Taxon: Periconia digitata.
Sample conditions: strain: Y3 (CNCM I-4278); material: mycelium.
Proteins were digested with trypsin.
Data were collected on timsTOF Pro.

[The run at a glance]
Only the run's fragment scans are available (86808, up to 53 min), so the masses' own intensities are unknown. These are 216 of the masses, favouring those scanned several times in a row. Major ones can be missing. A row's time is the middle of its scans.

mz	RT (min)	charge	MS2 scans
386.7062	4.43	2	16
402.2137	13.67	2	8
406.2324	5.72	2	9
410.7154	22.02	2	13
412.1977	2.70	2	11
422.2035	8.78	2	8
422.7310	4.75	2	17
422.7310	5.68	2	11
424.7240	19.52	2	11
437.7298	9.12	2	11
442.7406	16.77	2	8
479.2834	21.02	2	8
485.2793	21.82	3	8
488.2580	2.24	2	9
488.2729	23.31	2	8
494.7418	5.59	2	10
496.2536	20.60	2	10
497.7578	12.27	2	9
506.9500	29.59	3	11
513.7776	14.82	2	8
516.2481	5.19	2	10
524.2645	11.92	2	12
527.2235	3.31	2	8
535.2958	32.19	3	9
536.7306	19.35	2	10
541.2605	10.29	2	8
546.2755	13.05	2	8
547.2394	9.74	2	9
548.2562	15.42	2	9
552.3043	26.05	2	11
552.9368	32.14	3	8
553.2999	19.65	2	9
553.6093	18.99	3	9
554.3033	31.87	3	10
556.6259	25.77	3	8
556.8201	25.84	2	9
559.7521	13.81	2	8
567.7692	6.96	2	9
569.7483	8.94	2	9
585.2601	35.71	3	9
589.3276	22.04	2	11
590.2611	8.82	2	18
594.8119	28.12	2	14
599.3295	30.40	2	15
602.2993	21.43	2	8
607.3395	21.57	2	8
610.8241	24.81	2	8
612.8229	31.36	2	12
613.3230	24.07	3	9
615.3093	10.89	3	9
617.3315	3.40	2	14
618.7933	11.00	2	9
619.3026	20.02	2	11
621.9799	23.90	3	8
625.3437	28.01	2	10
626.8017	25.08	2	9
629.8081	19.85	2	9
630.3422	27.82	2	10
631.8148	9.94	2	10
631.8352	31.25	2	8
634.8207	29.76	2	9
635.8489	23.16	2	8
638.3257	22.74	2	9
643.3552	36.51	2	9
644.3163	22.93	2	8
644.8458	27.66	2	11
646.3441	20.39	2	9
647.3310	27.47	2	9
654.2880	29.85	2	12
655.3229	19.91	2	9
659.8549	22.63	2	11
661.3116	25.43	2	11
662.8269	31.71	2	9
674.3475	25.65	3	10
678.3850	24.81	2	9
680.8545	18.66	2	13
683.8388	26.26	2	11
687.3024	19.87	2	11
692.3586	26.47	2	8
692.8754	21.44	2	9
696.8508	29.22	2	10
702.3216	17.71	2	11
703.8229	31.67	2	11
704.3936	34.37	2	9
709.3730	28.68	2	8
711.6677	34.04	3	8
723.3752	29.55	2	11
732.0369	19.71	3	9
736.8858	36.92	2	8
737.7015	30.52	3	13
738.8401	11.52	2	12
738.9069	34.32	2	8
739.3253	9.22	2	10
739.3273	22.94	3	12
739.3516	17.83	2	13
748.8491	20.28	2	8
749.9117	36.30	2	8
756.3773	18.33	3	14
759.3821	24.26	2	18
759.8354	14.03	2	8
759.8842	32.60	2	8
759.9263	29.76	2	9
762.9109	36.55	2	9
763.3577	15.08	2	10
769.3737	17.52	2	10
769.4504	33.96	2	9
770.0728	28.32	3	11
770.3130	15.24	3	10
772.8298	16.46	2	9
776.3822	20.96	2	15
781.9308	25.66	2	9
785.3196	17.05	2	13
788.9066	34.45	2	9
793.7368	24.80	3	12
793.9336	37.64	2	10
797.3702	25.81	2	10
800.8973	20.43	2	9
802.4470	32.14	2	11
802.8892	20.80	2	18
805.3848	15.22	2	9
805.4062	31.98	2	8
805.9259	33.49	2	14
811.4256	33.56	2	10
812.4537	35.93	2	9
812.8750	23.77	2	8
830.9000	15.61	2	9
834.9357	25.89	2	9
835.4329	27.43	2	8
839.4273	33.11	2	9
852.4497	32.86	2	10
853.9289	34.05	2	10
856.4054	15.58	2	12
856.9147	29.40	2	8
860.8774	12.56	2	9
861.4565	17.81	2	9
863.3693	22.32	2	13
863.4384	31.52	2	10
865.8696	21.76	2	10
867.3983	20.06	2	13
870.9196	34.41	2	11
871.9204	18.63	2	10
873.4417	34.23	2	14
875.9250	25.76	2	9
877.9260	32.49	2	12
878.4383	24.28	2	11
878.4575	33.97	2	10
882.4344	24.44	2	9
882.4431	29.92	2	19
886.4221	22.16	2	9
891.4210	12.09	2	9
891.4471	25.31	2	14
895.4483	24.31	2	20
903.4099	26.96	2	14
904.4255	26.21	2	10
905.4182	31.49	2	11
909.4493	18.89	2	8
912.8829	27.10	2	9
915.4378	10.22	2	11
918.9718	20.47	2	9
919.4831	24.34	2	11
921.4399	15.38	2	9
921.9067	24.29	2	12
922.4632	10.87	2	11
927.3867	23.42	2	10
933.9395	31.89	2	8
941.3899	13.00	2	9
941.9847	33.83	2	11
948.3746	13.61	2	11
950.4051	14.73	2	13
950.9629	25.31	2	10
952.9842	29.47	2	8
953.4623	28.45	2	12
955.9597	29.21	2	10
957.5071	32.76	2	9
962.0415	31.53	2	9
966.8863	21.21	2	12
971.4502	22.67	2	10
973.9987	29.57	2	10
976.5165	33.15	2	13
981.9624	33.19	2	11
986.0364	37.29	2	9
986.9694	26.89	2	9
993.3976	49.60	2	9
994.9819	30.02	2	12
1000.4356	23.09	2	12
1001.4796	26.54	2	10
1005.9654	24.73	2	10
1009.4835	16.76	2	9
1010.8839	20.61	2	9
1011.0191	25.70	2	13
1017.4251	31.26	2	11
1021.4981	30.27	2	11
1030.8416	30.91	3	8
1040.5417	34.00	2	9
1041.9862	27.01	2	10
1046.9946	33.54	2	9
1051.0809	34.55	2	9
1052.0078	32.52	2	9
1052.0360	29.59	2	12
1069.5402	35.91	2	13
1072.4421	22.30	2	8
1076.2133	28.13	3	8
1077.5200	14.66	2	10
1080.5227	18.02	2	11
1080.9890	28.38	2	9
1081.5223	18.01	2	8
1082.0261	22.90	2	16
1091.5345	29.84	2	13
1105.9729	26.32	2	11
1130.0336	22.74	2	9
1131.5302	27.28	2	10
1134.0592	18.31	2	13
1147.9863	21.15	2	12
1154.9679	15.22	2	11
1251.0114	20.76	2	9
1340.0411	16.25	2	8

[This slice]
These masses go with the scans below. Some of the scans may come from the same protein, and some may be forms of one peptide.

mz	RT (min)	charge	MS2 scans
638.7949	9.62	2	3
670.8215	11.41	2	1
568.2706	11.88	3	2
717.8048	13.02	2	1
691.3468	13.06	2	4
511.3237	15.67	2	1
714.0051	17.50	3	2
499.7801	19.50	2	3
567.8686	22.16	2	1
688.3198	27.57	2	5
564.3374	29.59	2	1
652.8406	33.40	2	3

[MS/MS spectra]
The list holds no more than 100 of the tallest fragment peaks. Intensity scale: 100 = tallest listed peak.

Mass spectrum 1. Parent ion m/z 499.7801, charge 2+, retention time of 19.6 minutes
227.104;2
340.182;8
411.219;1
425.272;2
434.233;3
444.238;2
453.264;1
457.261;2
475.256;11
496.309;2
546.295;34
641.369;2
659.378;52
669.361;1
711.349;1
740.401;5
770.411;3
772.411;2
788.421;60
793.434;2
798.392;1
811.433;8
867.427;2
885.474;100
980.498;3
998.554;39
Ions assigned: 475.26 y4 | 546.30 y5 | 659.38 y6 | 788.42 y7 | 885.47 y8 | 340.18 b3 | 453.26 b4 | 641.37 y6-H2O | 770.41 y7-H2O | 434.23 y8-H2O++ | 425.27 a4 | 998.55 precursor | 411.22 internal PELA
Likeliest peptide: LPELASNVR, probability 99%

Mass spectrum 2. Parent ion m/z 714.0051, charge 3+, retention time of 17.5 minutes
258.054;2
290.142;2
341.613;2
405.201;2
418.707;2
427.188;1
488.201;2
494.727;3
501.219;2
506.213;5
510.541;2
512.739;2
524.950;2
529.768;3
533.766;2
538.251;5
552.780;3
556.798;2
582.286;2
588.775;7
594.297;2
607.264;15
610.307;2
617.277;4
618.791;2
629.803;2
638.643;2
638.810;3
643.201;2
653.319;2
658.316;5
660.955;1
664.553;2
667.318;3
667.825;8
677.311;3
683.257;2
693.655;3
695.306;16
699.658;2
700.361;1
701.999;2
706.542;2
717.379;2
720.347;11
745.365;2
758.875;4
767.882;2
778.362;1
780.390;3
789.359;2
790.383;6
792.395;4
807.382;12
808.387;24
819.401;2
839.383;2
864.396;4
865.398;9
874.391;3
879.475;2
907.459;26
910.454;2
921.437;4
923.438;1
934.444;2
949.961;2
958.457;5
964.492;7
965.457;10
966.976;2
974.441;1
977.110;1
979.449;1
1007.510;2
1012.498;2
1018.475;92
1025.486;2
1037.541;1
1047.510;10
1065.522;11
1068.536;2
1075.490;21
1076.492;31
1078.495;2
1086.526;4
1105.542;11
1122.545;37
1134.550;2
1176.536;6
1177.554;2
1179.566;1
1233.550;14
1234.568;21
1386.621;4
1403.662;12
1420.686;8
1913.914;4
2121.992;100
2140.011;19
Ions assigned: 290.14 y2 | 506.21 y4 | 607.26 y5 | 720.35 y6 | 807.38 y7 | 864.40 y8 | 921.44 y9 | 1018.48 y10 | 1075.49 y11 | 538.25 y11++ | 1176.54 y12 | 588.78 y12++ | 1233.55 y13 | 617.28 y13++ | 695.31 b8 | 808.39 b9 | 907.46 b10 | 964.49 b11 | 1065.52 b12 | 1122.55 b13 | 610.31 b14++ | 638.81 b15++ | 667.32 b16++ | 1420.69 b17 | 488.20 y4-H2O | 789.36 y7-H2O | 501.22 y10-NH3++ | 1913.91 y21-H2O | 677.31 b8-H2O | 790.38 b9-H2O | 1047.51 b12-H2O | 552.78 b13-H2O++ | 629.80 b15-H2O++ | 658.32 b16-H2O++ | 974.44 b22-H2O++ | 780.39 a9 | 2140.01 precursor
Likeliest peptide: AHPGSASSIVGTGPGGSITESDR, probability 99%

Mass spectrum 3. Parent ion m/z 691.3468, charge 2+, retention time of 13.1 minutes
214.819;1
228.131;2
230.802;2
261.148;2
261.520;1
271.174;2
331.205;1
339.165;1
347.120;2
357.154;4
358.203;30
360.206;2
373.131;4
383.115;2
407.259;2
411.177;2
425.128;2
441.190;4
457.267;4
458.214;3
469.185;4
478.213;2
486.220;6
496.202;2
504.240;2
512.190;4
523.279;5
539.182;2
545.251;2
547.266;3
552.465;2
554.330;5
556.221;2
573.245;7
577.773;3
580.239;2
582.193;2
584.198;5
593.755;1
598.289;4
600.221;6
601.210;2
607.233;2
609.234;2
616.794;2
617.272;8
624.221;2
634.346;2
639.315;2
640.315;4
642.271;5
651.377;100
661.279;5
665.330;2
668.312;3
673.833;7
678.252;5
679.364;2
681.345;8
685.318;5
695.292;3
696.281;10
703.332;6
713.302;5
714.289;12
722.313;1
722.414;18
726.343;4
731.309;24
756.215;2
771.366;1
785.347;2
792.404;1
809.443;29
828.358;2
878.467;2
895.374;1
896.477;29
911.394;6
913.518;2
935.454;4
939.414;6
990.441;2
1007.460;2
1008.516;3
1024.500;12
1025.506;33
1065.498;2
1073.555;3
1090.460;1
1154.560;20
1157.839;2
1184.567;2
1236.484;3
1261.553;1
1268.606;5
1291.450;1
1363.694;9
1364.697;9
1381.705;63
Ions assigned: 358.20 y3 | 457.27 y4 | 554.33 y5 | 651.38 y6 | 722.41 y7 | 809.44 y8 | 896.48 y9 | 1025.51 y10 | 1154.56 y11 | 577.77 y11++ | 1268.61 y12 | 228.13 b2 | 486.22 b4 | 573.25 b5 | 731.31 b7 | 828.36 b8 | 1024.50 b10 | 634.35 y6-NH3 | 792.40 y8-NH3 | 878.47 y9-H2O | 1008.52 y10-NH3 | 339.17 b3-H2O | 469.19 b4-NH3 | 556.22 b5-NH3 | 642.27 b6-H2O | 713.30 b7-H2O | 714.29 b7-NH3 | 1007.46 b10-NH3 | 545.25 a5 | 373.13 internal NEE
Likeliest peptide: LNEESSAPPVPNK, probability 99%

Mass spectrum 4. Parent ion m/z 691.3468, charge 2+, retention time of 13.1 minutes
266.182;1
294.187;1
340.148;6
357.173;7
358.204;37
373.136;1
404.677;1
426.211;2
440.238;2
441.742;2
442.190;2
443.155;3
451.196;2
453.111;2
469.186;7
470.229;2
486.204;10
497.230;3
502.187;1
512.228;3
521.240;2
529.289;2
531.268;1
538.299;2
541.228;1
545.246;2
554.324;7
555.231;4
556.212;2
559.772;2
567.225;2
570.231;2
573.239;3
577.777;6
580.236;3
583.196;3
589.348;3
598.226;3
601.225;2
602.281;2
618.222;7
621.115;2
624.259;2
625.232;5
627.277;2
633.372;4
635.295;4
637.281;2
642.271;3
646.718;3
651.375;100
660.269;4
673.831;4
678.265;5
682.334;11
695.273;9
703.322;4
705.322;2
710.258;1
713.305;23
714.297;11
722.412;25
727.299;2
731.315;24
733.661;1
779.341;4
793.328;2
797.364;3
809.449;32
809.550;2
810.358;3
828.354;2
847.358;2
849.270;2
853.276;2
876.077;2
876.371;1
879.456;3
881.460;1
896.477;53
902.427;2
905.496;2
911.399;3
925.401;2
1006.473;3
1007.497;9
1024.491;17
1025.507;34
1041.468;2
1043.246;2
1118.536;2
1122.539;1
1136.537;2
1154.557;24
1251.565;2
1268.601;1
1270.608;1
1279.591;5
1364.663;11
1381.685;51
Same precursor as scan 3 and at about the same time. The peaks in common include scan 3's y6, y7, y8, y9, y10, y11, y11++ and y12.
Ions assigned: 358.20 y3 | 554.32 y5 | 651.38 y6 | 722.41 y7 | 809.45 y8 | 896.48 y9 | 1025.51 y10 | 1154.56 y11 | 577.78 y11++ | 1268.60 y12 | 357.17 b3 | 573.24 b5 | 660.27 b6 | 731.32 b7 | 828.35 b8 | 1024.49 b10 | 879.46 y9-NH3 | 1007.50 y10-H2O | 1136.54 y11-H2O | 1251.57 y12-NH3 | 340.15 b3-NH3 | 469.19 b4-NH3 | 555.23 b5-H2O | 556.21 b5-NH3 | 642.27 b6-H2O | 713.31 b7-H2O | 714.30 b7-NH3 | 810.36 b8-H2O | 1006.47 b10-H2O | 703.32 a7 | 682.33 precursor-H2O++ | 1381.69 precursor
Likeliest peptide: LNEESSAPPVPNK, probability 99%

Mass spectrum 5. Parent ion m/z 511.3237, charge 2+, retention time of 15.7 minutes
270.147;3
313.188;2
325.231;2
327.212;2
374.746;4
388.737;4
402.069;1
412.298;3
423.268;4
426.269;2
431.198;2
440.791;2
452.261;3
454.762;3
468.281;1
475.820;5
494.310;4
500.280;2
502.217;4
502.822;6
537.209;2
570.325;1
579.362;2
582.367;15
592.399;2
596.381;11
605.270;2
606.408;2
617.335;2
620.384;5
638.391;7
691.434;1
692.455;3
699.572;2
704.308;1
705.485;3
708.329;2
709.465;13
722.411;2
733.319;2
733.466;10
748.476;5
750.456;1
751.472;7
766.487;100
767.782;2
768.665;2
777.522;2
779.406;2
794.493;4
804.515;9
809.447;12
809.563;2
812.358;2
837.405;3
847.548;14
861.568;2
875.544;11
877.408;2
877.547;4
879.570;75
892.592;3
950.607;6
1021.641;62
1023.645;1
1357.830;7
Ions assigned: 596.38 y5 | 709.47 y6 | 766.49 y7 | 879.57 y8 | 950.61 y9 | 313.19 b4 | 426.27 b5 | 582.37 b6 | 388.74 b8++ | 875.54 b9 | 579.36 y5-NH3 | 847.55 a9 | 502.82 precursor-NH3++ | 1021.64 precursor | 327.21 internal GLR
Likeliest peptide: AALGLRPPVK, probability 99%

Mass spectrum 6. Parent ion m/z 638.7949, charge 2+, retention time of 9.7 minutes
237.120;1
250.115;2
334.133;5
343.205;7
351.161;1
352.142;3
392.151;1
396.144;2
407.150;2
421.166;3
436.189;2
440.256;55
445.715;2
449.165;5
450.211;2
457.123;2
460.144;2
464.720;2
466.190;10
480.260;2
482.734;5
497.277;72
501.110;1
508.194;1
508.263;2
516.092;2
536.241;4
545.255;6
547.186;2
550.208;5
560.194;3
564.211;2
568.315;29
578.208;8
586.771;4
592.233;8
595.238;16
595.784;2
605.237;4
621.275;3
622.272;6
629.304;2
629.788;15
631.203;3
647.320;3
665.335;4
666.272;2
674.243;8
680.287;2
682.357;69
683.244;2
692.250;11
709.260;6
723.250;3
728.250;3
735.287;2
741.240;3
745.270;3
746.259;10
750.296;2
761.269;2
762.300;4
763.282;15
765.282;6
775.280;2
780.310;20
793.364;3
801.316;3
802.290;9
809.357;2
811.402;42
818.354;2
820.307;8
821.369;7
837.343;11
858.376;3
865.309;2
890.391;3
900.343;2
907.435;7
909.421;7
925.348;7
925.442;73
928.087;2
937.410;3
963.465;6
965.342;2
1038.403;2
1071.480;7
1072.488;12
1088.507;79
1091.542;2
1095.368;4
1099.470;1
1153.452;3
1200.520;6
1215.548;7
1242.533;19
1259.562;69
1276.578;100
Ions assigned: 343.21 y3 | 440.26 y4 | 497.28 y5 | 568.32 y6 | 682.36 y7 | 811.40 y8 | 925.44 y9 | 1088.51 y10 | 352.14 b3 | 466.19 b4 | 595.24 b5 | 780.31 b7 | 837.34 b8 | 480.26 y5-NH3 | 665.34 y7-NH3 | 907.44 y9-H2O | 1071.48 y10-NH3 | 536.24 y10-NH3++ | 586.77 y11-NH3++ | 334.13 b3-H2O | 449.17 b4-NH3 | 578.21 b5-NH3 | 692.25 b6-NH3 | 762.30 b7-H2O | 763.28 b7-NH3 | 820.31 b8-NH3 | 629.79 precursor-H2O++ | 1276.58 precursor | 407.15 internal YNE
Likeliest peptide: STYNENAGPPAR, probability 99%

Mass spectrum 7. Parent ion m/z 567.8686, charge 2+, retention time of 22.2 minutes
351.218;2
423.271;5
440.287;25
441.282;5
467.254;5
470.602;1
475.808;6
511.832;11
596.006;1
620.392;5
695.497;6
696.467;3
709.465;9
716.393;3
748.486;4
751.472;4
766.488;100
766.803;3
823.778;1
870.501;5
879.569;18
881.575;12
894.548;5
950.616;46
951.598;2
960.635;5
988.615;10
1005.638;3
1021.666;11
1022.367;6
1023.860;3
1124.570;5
Compared with scan 5, this peptide measures about 113.09 Da heavier. The peaks in common include that scan's y6, y7, y8 and y9. Shifted by that mass: scan 5's b9 to 988.62 (b10 here).
Ions assigned: 440.29 y4 | 709.47 y6 | 766.49 y7 | 879.57 y8 | 950.62 y9 | 475.81 y9++ | 1021.67 y10 | 988.62 b10 | 960.64 a10
Likeliest peptide: LAALGLRPPVK, probability 99%

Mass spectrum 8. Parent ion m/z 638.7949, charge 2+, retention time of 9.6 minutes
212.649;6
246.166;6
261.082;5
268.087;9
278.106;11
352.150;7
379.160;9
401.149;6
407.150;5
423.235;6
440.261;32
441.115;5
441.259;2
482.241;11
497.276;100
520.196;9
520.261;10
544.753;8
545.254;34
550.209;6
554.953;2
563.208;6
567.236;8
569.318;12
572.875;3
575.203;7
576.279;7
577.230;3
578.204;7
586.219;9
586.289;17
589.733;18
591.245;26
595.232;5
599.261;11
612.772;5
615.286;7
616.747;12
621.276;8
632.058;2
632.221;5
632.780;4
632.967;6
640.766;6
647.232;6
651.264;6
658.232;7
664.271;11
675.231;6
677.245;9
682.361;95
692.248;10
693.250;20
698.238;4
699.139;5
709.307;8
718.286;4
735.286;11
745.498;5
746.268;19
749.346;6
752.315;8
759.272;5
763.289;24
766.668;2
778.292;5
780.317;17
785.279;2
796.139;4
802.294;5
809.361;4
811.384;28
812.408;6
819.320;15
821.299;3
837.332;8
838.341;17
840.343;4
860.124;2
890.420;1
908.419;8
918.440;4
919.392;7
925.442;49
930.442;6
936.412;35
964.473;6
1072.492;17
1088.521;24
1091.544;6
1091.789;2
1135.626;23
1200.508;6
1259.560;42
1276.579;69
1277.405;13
Same precursor as scan 6 and at about the same time. The peaks in common include that scan's b5, b7, b8, y4, y5, y7, y9 and y10.
Ions assigned: 440.26 y4 | 497.28 y5 | 682.36 y7 | 925.44 y9 | 1088.52 y10 | 544.75 y10++ | 352.15 b3 | 595.23 b5 | 780.32 b7 | 837.33 b8 | 423.24 y4-NH3 | 908.42 y9-NH3 | 586.29 y11-H2O++ | 577.23 b5-H2O | 578.20 b5-NH3 | 692.25 b6-NH3 | 763.29 b7-NH3 | 819.32 b8-H2O | 567.24 a5 | 752.32 a7 | 1276.58 precursor | 379.16 internal TYN
Likeliest peptide: STYNENAGPPAR, probability 90%

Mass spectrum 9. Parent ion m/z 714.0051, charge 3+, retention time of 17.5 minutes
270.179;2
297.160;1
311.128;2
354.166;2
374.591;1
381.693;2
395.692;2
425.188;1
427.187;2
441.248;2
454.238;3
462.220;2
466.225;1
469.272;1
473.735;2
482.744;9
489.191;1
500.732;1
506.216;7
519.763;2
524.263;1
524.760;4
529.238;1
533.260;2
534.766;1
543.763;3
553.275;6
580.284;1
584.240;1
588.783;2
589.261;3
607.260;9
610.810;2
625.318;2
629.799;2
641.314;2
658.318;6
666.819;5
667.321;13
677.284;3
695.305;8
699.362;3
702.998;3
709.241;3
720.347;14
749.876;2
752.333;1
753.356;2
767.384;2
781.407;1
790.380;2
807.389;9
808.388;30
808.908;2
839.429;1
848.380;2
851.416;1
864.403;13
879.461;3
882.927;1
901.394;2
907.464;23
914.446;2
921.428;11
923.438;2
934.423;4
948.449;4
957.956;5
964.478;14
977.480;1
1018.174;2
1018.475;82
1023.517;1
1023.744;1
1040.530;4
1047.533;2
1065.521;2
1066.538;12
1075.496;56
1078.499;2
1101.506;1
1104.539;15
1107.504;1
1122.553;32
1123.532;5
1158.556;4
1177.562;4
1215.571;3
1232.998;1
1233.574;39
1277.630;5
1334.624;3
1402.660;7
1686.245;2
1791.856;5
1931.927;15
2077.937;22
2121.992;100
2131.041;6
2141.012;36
The same precursor as scan 2 and at about the same time. Recurring here: that scan's y6, y7, y8, y9, y10, y11, y12++ and y13.
Ions assigned: 506.22 y4 | 607.26 y5 | 720.35 y6 | 807.39 y7 | 864.40 y8 | 921.43 y9 | 1018.48 y10 | 1075.50 y11 | 588.78 y12++ | 1233.57 y13 | 666.82 y14++ | 1931.93 y21 | 695.31 b8 | 808.39 b9 | 907.46 b10 | 454.24 b10++ | 964.48 b11 | 482.74 b11++ | 1065.52 b12 | 533.26 b12++ | 1122.55 b13 | 667.32 b16++ | 767.38 b18++ | 489.19 y4-NH3 | 589.26 y5-H2O | 500.73 y10-H2O++ | 1158.56 y12-H2O | 1215.57 y13-H2O | 957.96 y21-NH3++ | 790.38 b9-H2O | 395.69 b9-H2O++ | 473.74 b11-H2O++ | 1047.53 b12-H2O | 524.26 b12-H2O++ | 1104.54 b13-H2O | 658.32 b16-H2O++ | 1402.66 b17-H2O | 808.91 b19-H2O++ | 879.46 a10 | 270.18 internal IVG
Likeliest peptide: AHPGSASSIVGTGPGGSITESDR, probability 99%

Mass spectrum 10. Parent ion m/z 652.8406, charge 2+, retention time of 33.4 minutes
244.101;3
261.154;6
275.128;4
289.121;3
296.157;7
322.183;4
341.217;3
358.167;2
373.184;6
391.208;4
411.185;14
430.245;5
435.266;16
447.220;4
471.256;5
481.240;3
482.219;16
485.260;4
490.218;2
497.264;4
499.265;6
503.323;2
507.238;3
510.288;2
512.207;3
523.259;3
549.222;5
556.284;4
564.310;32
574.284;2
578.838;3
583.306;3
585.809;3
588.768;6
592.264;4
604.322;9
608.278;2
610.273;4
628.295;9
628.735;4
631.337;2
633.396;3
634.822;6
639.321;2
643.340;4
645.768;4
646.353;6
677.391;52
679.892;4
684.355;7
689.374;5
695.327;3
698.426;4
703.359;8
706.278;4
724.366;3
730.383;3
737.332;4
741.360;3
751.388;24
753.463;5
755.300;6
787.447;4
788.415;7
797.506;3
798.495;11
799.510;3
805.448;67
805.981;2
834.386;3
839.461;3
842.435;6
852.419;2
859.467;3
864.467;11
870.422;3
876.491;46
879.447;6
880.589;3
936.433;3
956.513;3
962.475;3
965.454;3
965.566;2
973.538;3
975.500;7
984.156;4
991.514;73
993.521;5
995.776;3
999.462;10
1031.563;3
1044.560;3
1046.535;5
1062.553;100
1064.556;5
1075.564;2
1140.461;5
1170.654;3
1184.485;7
Ions assigned: 322.18 y2 | 435.27 y3 | 564.31 y4 | 677.39 y5 | 805.45 y6 | 876.49 y7 | 991.51 y8 | 1062.55 y9 | 628.30 b6 | 741.36 b7 | 870.42 b8 | 787.45 y6-H2O | 788.42 y6-NH3 | 859.47 y7-NH3 | 430.25 y7-NH3++ | 1044.56 y9-H2O | 523.26 y9-NH3++ | 296.16 b3-H2O | 411.19 b4-H2O | 482.22 b5-H2O | 610.27 b6-H2O | 852.42 b8-H2O
Likeliest peptide: EIADAQLELFR, probability 99%

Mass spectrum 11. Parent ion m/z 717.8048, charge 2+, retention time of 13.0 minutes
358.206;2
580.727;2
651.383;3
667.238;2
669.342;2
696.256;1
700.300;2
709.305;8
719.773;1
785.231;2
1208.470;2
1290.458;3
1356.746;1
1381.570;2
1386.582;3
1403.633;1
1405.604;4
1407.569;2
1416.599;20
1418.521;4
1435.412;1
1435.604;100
Ions assigned: 358.21 y3 | 651.38 y6 | 709.31 precursor-NH3++
Likeliest peptide: LNEESSAPPVPNK plus an iron(III) ion in place of three protons (+52.911 Da), site not determined, probability 40%; or something else, probability 60%

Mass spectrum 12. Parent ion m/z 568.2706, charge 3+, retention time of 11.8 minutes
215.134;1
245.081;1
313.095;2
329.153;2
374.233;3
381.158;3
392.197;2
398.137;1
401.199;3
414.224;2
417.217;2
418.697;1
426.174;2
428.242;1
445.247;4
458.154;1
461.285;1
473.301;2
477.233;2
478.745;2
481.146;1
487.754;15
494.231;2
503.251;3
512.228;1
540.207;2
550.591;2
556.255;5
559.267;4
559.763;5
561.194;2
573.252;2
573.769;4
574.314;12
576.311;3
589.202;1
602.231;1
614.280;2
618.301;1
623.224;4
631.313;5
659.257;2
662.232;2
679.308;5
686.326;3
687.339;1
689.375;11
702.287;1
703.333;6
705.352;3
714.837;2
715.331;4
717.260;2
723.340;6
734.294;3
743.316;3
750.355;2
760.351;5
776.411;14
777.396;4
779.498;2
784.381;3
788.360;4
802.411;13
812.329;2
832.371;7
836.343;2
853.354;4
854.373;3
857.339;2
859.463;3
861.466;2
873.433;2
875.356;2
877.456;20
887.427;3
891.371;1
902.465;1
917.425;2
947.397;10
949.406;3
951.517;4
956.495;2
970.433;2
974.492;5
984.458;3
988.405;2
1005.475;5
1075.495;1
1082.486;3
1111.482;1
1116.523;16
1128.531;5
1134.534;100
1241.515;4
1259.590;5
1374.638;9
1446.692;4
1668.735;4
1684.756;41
Ions assigned: 445.25 y4 | 703.33 y6 | 832.37 y7 | 947.40 y8 | 1075.50 y9 | 573.77 y10++ | 1374.64 y12 | 723.34 y13++ | 679.31 y12-NH3++ | 854.37 b8-NH3 | 1111.48 b10-H2O | 1241.52 b11-NH3
Likeliest peptide: QEADIAKDEEEAQAR, probability 90%

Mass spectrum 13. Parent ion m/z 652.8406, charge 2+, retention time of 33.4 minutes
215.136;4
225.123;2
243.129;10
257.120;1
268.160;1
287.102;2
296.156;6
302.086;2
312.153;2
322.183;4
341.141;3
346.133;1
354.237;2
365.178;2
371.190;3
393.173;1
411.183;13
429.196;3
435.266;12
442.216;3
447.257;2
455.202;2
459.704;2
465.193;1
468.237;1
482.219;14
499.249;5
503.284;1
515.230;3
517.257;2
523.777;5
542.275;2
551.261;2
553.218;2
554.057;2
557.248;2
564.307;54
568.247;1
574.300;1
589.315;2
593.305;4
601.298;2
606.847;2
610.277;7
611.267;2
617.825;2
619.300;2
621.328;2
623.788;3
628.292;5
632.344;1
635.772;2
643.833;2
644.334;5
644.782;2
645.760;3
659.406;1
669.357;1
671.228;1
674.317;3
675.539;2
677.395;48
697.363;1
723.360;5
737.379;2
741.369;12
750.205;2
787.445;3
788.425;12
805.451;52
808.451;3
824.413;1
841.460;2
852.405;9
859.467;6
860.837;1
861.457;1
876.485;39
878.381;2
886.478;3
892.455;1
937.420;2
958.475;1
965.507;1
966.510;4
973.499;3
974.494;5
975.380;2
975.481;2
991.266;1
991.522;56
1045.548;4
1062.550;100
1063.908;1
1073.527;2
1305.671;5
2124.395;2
The same precursor as scan 10 and at about the same time. The peaks in common include that scan's y2, y3, y4, y5, y6, y7, y8 and y9.
Ions assigned: 322.18 y2 | 435.27 y3 | 564.31 y4 | 677.40 y5 | 805.45 y6 | 876.49 y7 | 991.52 y8 | 1062.55 y9 | 243.13 b2 | 429.20 b4 | 628.29 b6 | 741.37 b7 | 787.45 y6-H2O | 788.43 y6-NH3 | 859.47 y7-NH3 | 973.50 y8-H2O | 974.49 y8-NH3 | 1045.55 y9-NH3 | 225.12 b2-H2O | 296.16 b3-H2O | 411.18 b4-H2O | 482.22 b5-H2O | 610.28 b6-H2O | 611.27 b6-NH3 | 723.36 b7-H2O | 852.41 b8-H2O | 965.51 b9-H2O | 215.14 a2 | 643.83 precursor-H2O++ | 644.33 precursor-NH3++ | 371.19 internal QLE | 503.28 internal LELF
Likeliest peptide: EIADAQLELFR, probability 99%

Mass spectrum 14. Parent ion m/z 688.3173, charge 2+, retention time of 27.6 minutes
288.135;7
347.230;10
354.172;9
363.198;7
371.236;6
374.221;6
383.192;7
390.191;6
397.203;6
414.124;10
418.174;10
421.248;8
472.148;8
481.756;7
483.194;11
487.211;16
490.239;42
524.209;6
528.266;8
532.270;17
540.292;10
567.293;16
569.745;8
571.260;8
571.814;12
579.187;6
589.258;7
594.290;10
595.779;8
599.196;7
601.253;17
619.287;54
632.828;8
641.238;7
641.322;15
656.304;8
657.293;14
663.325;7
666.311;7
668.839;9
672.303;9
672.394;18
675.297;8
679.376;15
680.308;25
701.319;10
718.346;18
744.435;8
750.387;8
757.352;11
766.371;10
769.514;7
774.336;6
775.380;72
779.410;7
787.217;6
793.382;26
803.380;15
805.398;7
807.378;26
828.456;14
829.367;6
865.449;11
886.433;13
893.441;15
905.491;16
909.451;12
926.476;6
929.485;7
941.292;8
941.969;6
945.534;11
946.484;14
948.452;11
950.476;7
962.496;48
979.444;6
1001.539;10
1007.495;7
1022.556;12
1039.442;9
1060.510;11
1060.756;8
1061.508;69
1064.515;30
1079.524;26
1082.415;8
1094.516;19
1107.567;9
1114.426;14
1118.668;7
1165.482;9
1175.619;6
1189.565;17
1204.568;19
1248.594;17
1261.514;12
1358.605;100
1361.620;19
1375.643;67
Ions assigned: 619.29 y5 | 775.38 y7 | 1060.51 y10 | 1189.57 y11 | 601.25 b5 | 757.35 b7 | 288.14 a2
Likeliest peptide: WEDGLGVEDEVK, probability 90%

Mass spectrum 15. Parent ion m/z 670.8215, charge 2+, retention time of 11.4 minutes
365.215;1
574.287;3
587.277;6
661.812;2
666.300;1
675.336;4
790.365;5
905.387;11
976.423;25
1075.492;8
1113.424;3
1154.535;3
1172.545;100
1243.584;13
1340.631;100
Ions assigned: 574.29 y6 | 675.34 y7 | 790.37 y8 | 905.39 y9 | 976.42 y10 | 1075.49 y11 | 1172.55 y12 | 1243.58 y13 | 365.22 b4 | 666.30 b7 | 1154.54 y12-H2O | 661.81 precursor-H2O++ | 1340.63 precursor
Likeliest peptide: PAPVADDTGAAAER, probability 99%

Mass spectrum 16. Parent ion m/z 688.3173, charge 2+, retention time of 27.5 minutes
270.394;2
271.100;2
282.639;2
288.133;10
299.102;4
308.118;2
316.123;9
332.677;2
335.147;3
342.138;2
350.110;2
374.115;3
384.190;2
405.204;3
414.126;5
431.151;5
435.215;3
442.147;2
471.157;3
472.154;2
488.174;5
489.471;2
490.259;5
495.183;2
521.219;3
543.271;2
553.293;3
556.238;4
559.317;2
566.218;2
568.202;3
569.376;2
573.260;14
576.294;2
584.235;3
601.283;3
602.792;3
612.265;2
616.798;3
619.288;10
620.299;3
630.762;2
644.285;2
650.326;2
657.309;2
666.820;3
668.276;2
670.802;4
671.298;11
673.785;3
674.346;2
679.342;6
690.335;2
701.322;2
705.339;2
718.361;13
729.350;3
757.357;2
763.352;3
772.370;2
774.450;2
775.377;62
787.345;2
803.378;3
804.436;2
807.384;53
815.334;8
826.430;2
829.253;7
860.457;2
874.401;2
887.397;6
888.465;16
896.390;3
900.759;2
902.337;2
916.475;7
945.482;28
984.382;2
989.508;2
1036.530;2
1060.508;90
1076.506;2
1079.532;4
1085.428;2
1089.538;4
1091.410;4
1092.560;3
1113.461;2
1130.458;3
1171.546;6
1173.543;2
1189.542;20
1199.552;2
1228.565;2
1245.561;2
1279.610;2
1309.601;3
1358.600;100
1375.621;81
The same precursor as scan 14 and at about the same time. The peaks in common include scan 14's b7, y5, y7, y10 and y11.
Ions assigned: 490.26 y4 | 619.29 y5 | 718.36 y6 | 775.38 y7 | 888.47 y8 | 945.48 y9 | 1060.51 y10 | 1189.54 y11 | 316.12 b2 | 431.15 b3 | 488.17 b4 | 757.36 b7 | 1130.46 b10 | 601.28 y5-H2O | 701.32 y6-NH3 | 1171.55 y11-H2O | 288.13 a2 | 729.35 a7 | 1375.62 precursor | 374.12 internal EDE
Likeliest peptide: WEDGLGVEDEVK, probability 99%

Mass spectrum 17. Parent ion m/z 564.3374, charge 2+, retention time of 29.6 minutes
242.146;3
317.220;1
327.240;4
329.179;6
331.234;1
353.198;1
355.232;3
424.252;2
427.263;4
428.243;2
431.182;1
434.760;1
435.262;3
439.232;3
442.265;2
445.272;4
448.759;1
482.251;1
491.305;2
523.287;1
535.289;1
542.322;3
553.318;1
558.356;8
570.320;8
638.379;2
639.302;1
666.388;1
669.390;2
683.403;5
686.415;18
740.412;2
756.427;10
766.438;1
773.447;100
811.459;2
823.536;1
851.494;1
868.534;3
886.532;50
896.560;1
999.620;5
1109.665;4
Ions assigned: 317.22 y3 | 445.27 y4 | 558.36 y5 | 686.42 y6 | 773.45 y7 | 886.53 y8 | 999.62 y9 | 242.15 b3 | 355.23 b4 | 442.27 b5 | 570.32 b6 | 683.40 b7 | 811.46 b8 | 427.26 y4-H2O | 428.24 y4-NH3 | 669.39 y6-NH3 | 756.43 y7-NH3 | 434.76 y8-H2O++ | 435.26 y8-NH3++ | 491.31 y9-H2O++ | 424.25 b5-H2O | 666.39 b7-NH3 | 542.32 a6 | 329.18 internal LSQ
Likeliest peptide: GALLSQIQLGK, probability 99%

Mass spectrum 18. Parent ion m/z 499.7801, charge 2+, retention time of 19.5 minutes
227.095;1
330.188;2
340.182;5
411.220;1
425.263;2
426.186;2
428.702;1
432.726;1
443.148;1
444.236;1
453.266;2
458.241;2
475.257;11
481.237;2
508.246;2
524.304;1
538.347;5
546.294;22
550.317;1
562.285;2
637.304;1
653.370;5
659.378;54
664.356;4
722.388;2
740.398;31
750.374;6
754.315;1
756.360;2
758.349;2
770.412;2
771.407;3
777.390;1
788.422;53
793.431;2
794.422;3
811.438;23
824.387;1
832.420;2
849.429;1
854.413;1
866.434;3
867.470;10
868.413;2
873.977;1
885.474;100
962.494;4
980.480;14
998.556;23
Same precursor as scan 1 and at about the same time. Shared peaks include that scan's b3, b4, y4, y5, y6, y7 and y8.
Ions assigned: 475.26 y4 | 546.29 y5 | 659.38 y6 | 330.19 y6++ | 788.42 y7 | 885.47 y8 | 340.18 b3 | 453.27 b4 | 524.30 b5 | 770.41 y7-H2O | 867.47 y8-H2O | 998.56 precursor | 411.22 internal PELA
Likeliest peptide: LPELASNVR, probability 99%

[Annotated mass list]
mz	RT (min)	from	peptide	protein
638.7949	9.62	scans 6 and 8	STYNENAGPPAR	Actin cytoskeleton-regulatory complex protein PAN1 (A0A9W4XWY8)
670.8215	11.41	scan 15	PAPVADDTGAAAER	Actin cytoskeleton-regulatory complex protein PAN1 (A0A9W4XWY8)
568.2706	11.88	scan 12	QEADIAKDEEEAQAR	Actin cytoskeleton-regulatory complex protein PAN1 (A0A9W4XWY8)
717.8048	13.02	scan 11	LNEESSAPPVPNK + an iron(III) ion in place of three protons (+52.911 Da) (site open) (only a guess)	Actin cytoskeleton-regulatory complex protein PAN1 (A0A9W4XWY8), if the peptide is right
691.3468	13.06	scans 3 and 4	LNEESSAPPVPNK	Actin cytoskeleton-regulatory complex protein PAN1 (A0A9W4XWY8)
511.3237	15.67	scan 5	AALGLRPPVK	Actin cytoskeleton-regulatory complex protein PAN1 (A0A9W4XWY8)
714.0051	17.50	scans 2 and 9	AHPGSASSIVGTGPGGSITESDR	Actin cytoskeleton-regulatory complex protein PAN1 (A0A9W4XWY8)
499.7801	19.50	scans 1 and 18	LPELASNVR	Actin cytoskeleton-regulatory complex protein PAN1 (A0A9W4XWY8)
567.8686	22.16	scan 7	LAALGLRPPVK	Actin cytoskeleton-regulatory complex protein PAN1 (A0A9W4XWY8)
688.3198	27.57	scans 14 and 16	WEDGLGVEDEVK	Actin cytoskeleton-regulatory complex protein PAN1 (A0A9W4XWY8)
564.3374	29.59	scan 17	GALLSQIQLGK	Actin cytoskeleton-regulatory complex protein PAN1 (A0A9W4XWY8)
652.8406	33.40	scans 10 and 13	EIADAQLELFR	Actin cytoskeleton-regulatory complex protein PAN1 (A0A9W4XWY8)

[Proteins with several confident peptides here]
- Scans 1, 2, 3, 4, 5, 6, 7, 8, 9, 10, 12, 13, 14, 15, 16, 17 and 18: 11 peptides of Actin cytoskeleton-regulatory complex protein PAN1 (PDIGIT_LOCUS14831, A0A9W4XWY8). These scans cover residues 693-701, 706-716, 722-744, 764-777, 830-841, 928-938, 976-988, 1051-1065, 1248-1259 and 1372-1382 of its 1402 residues. Scan 11 may belong here too.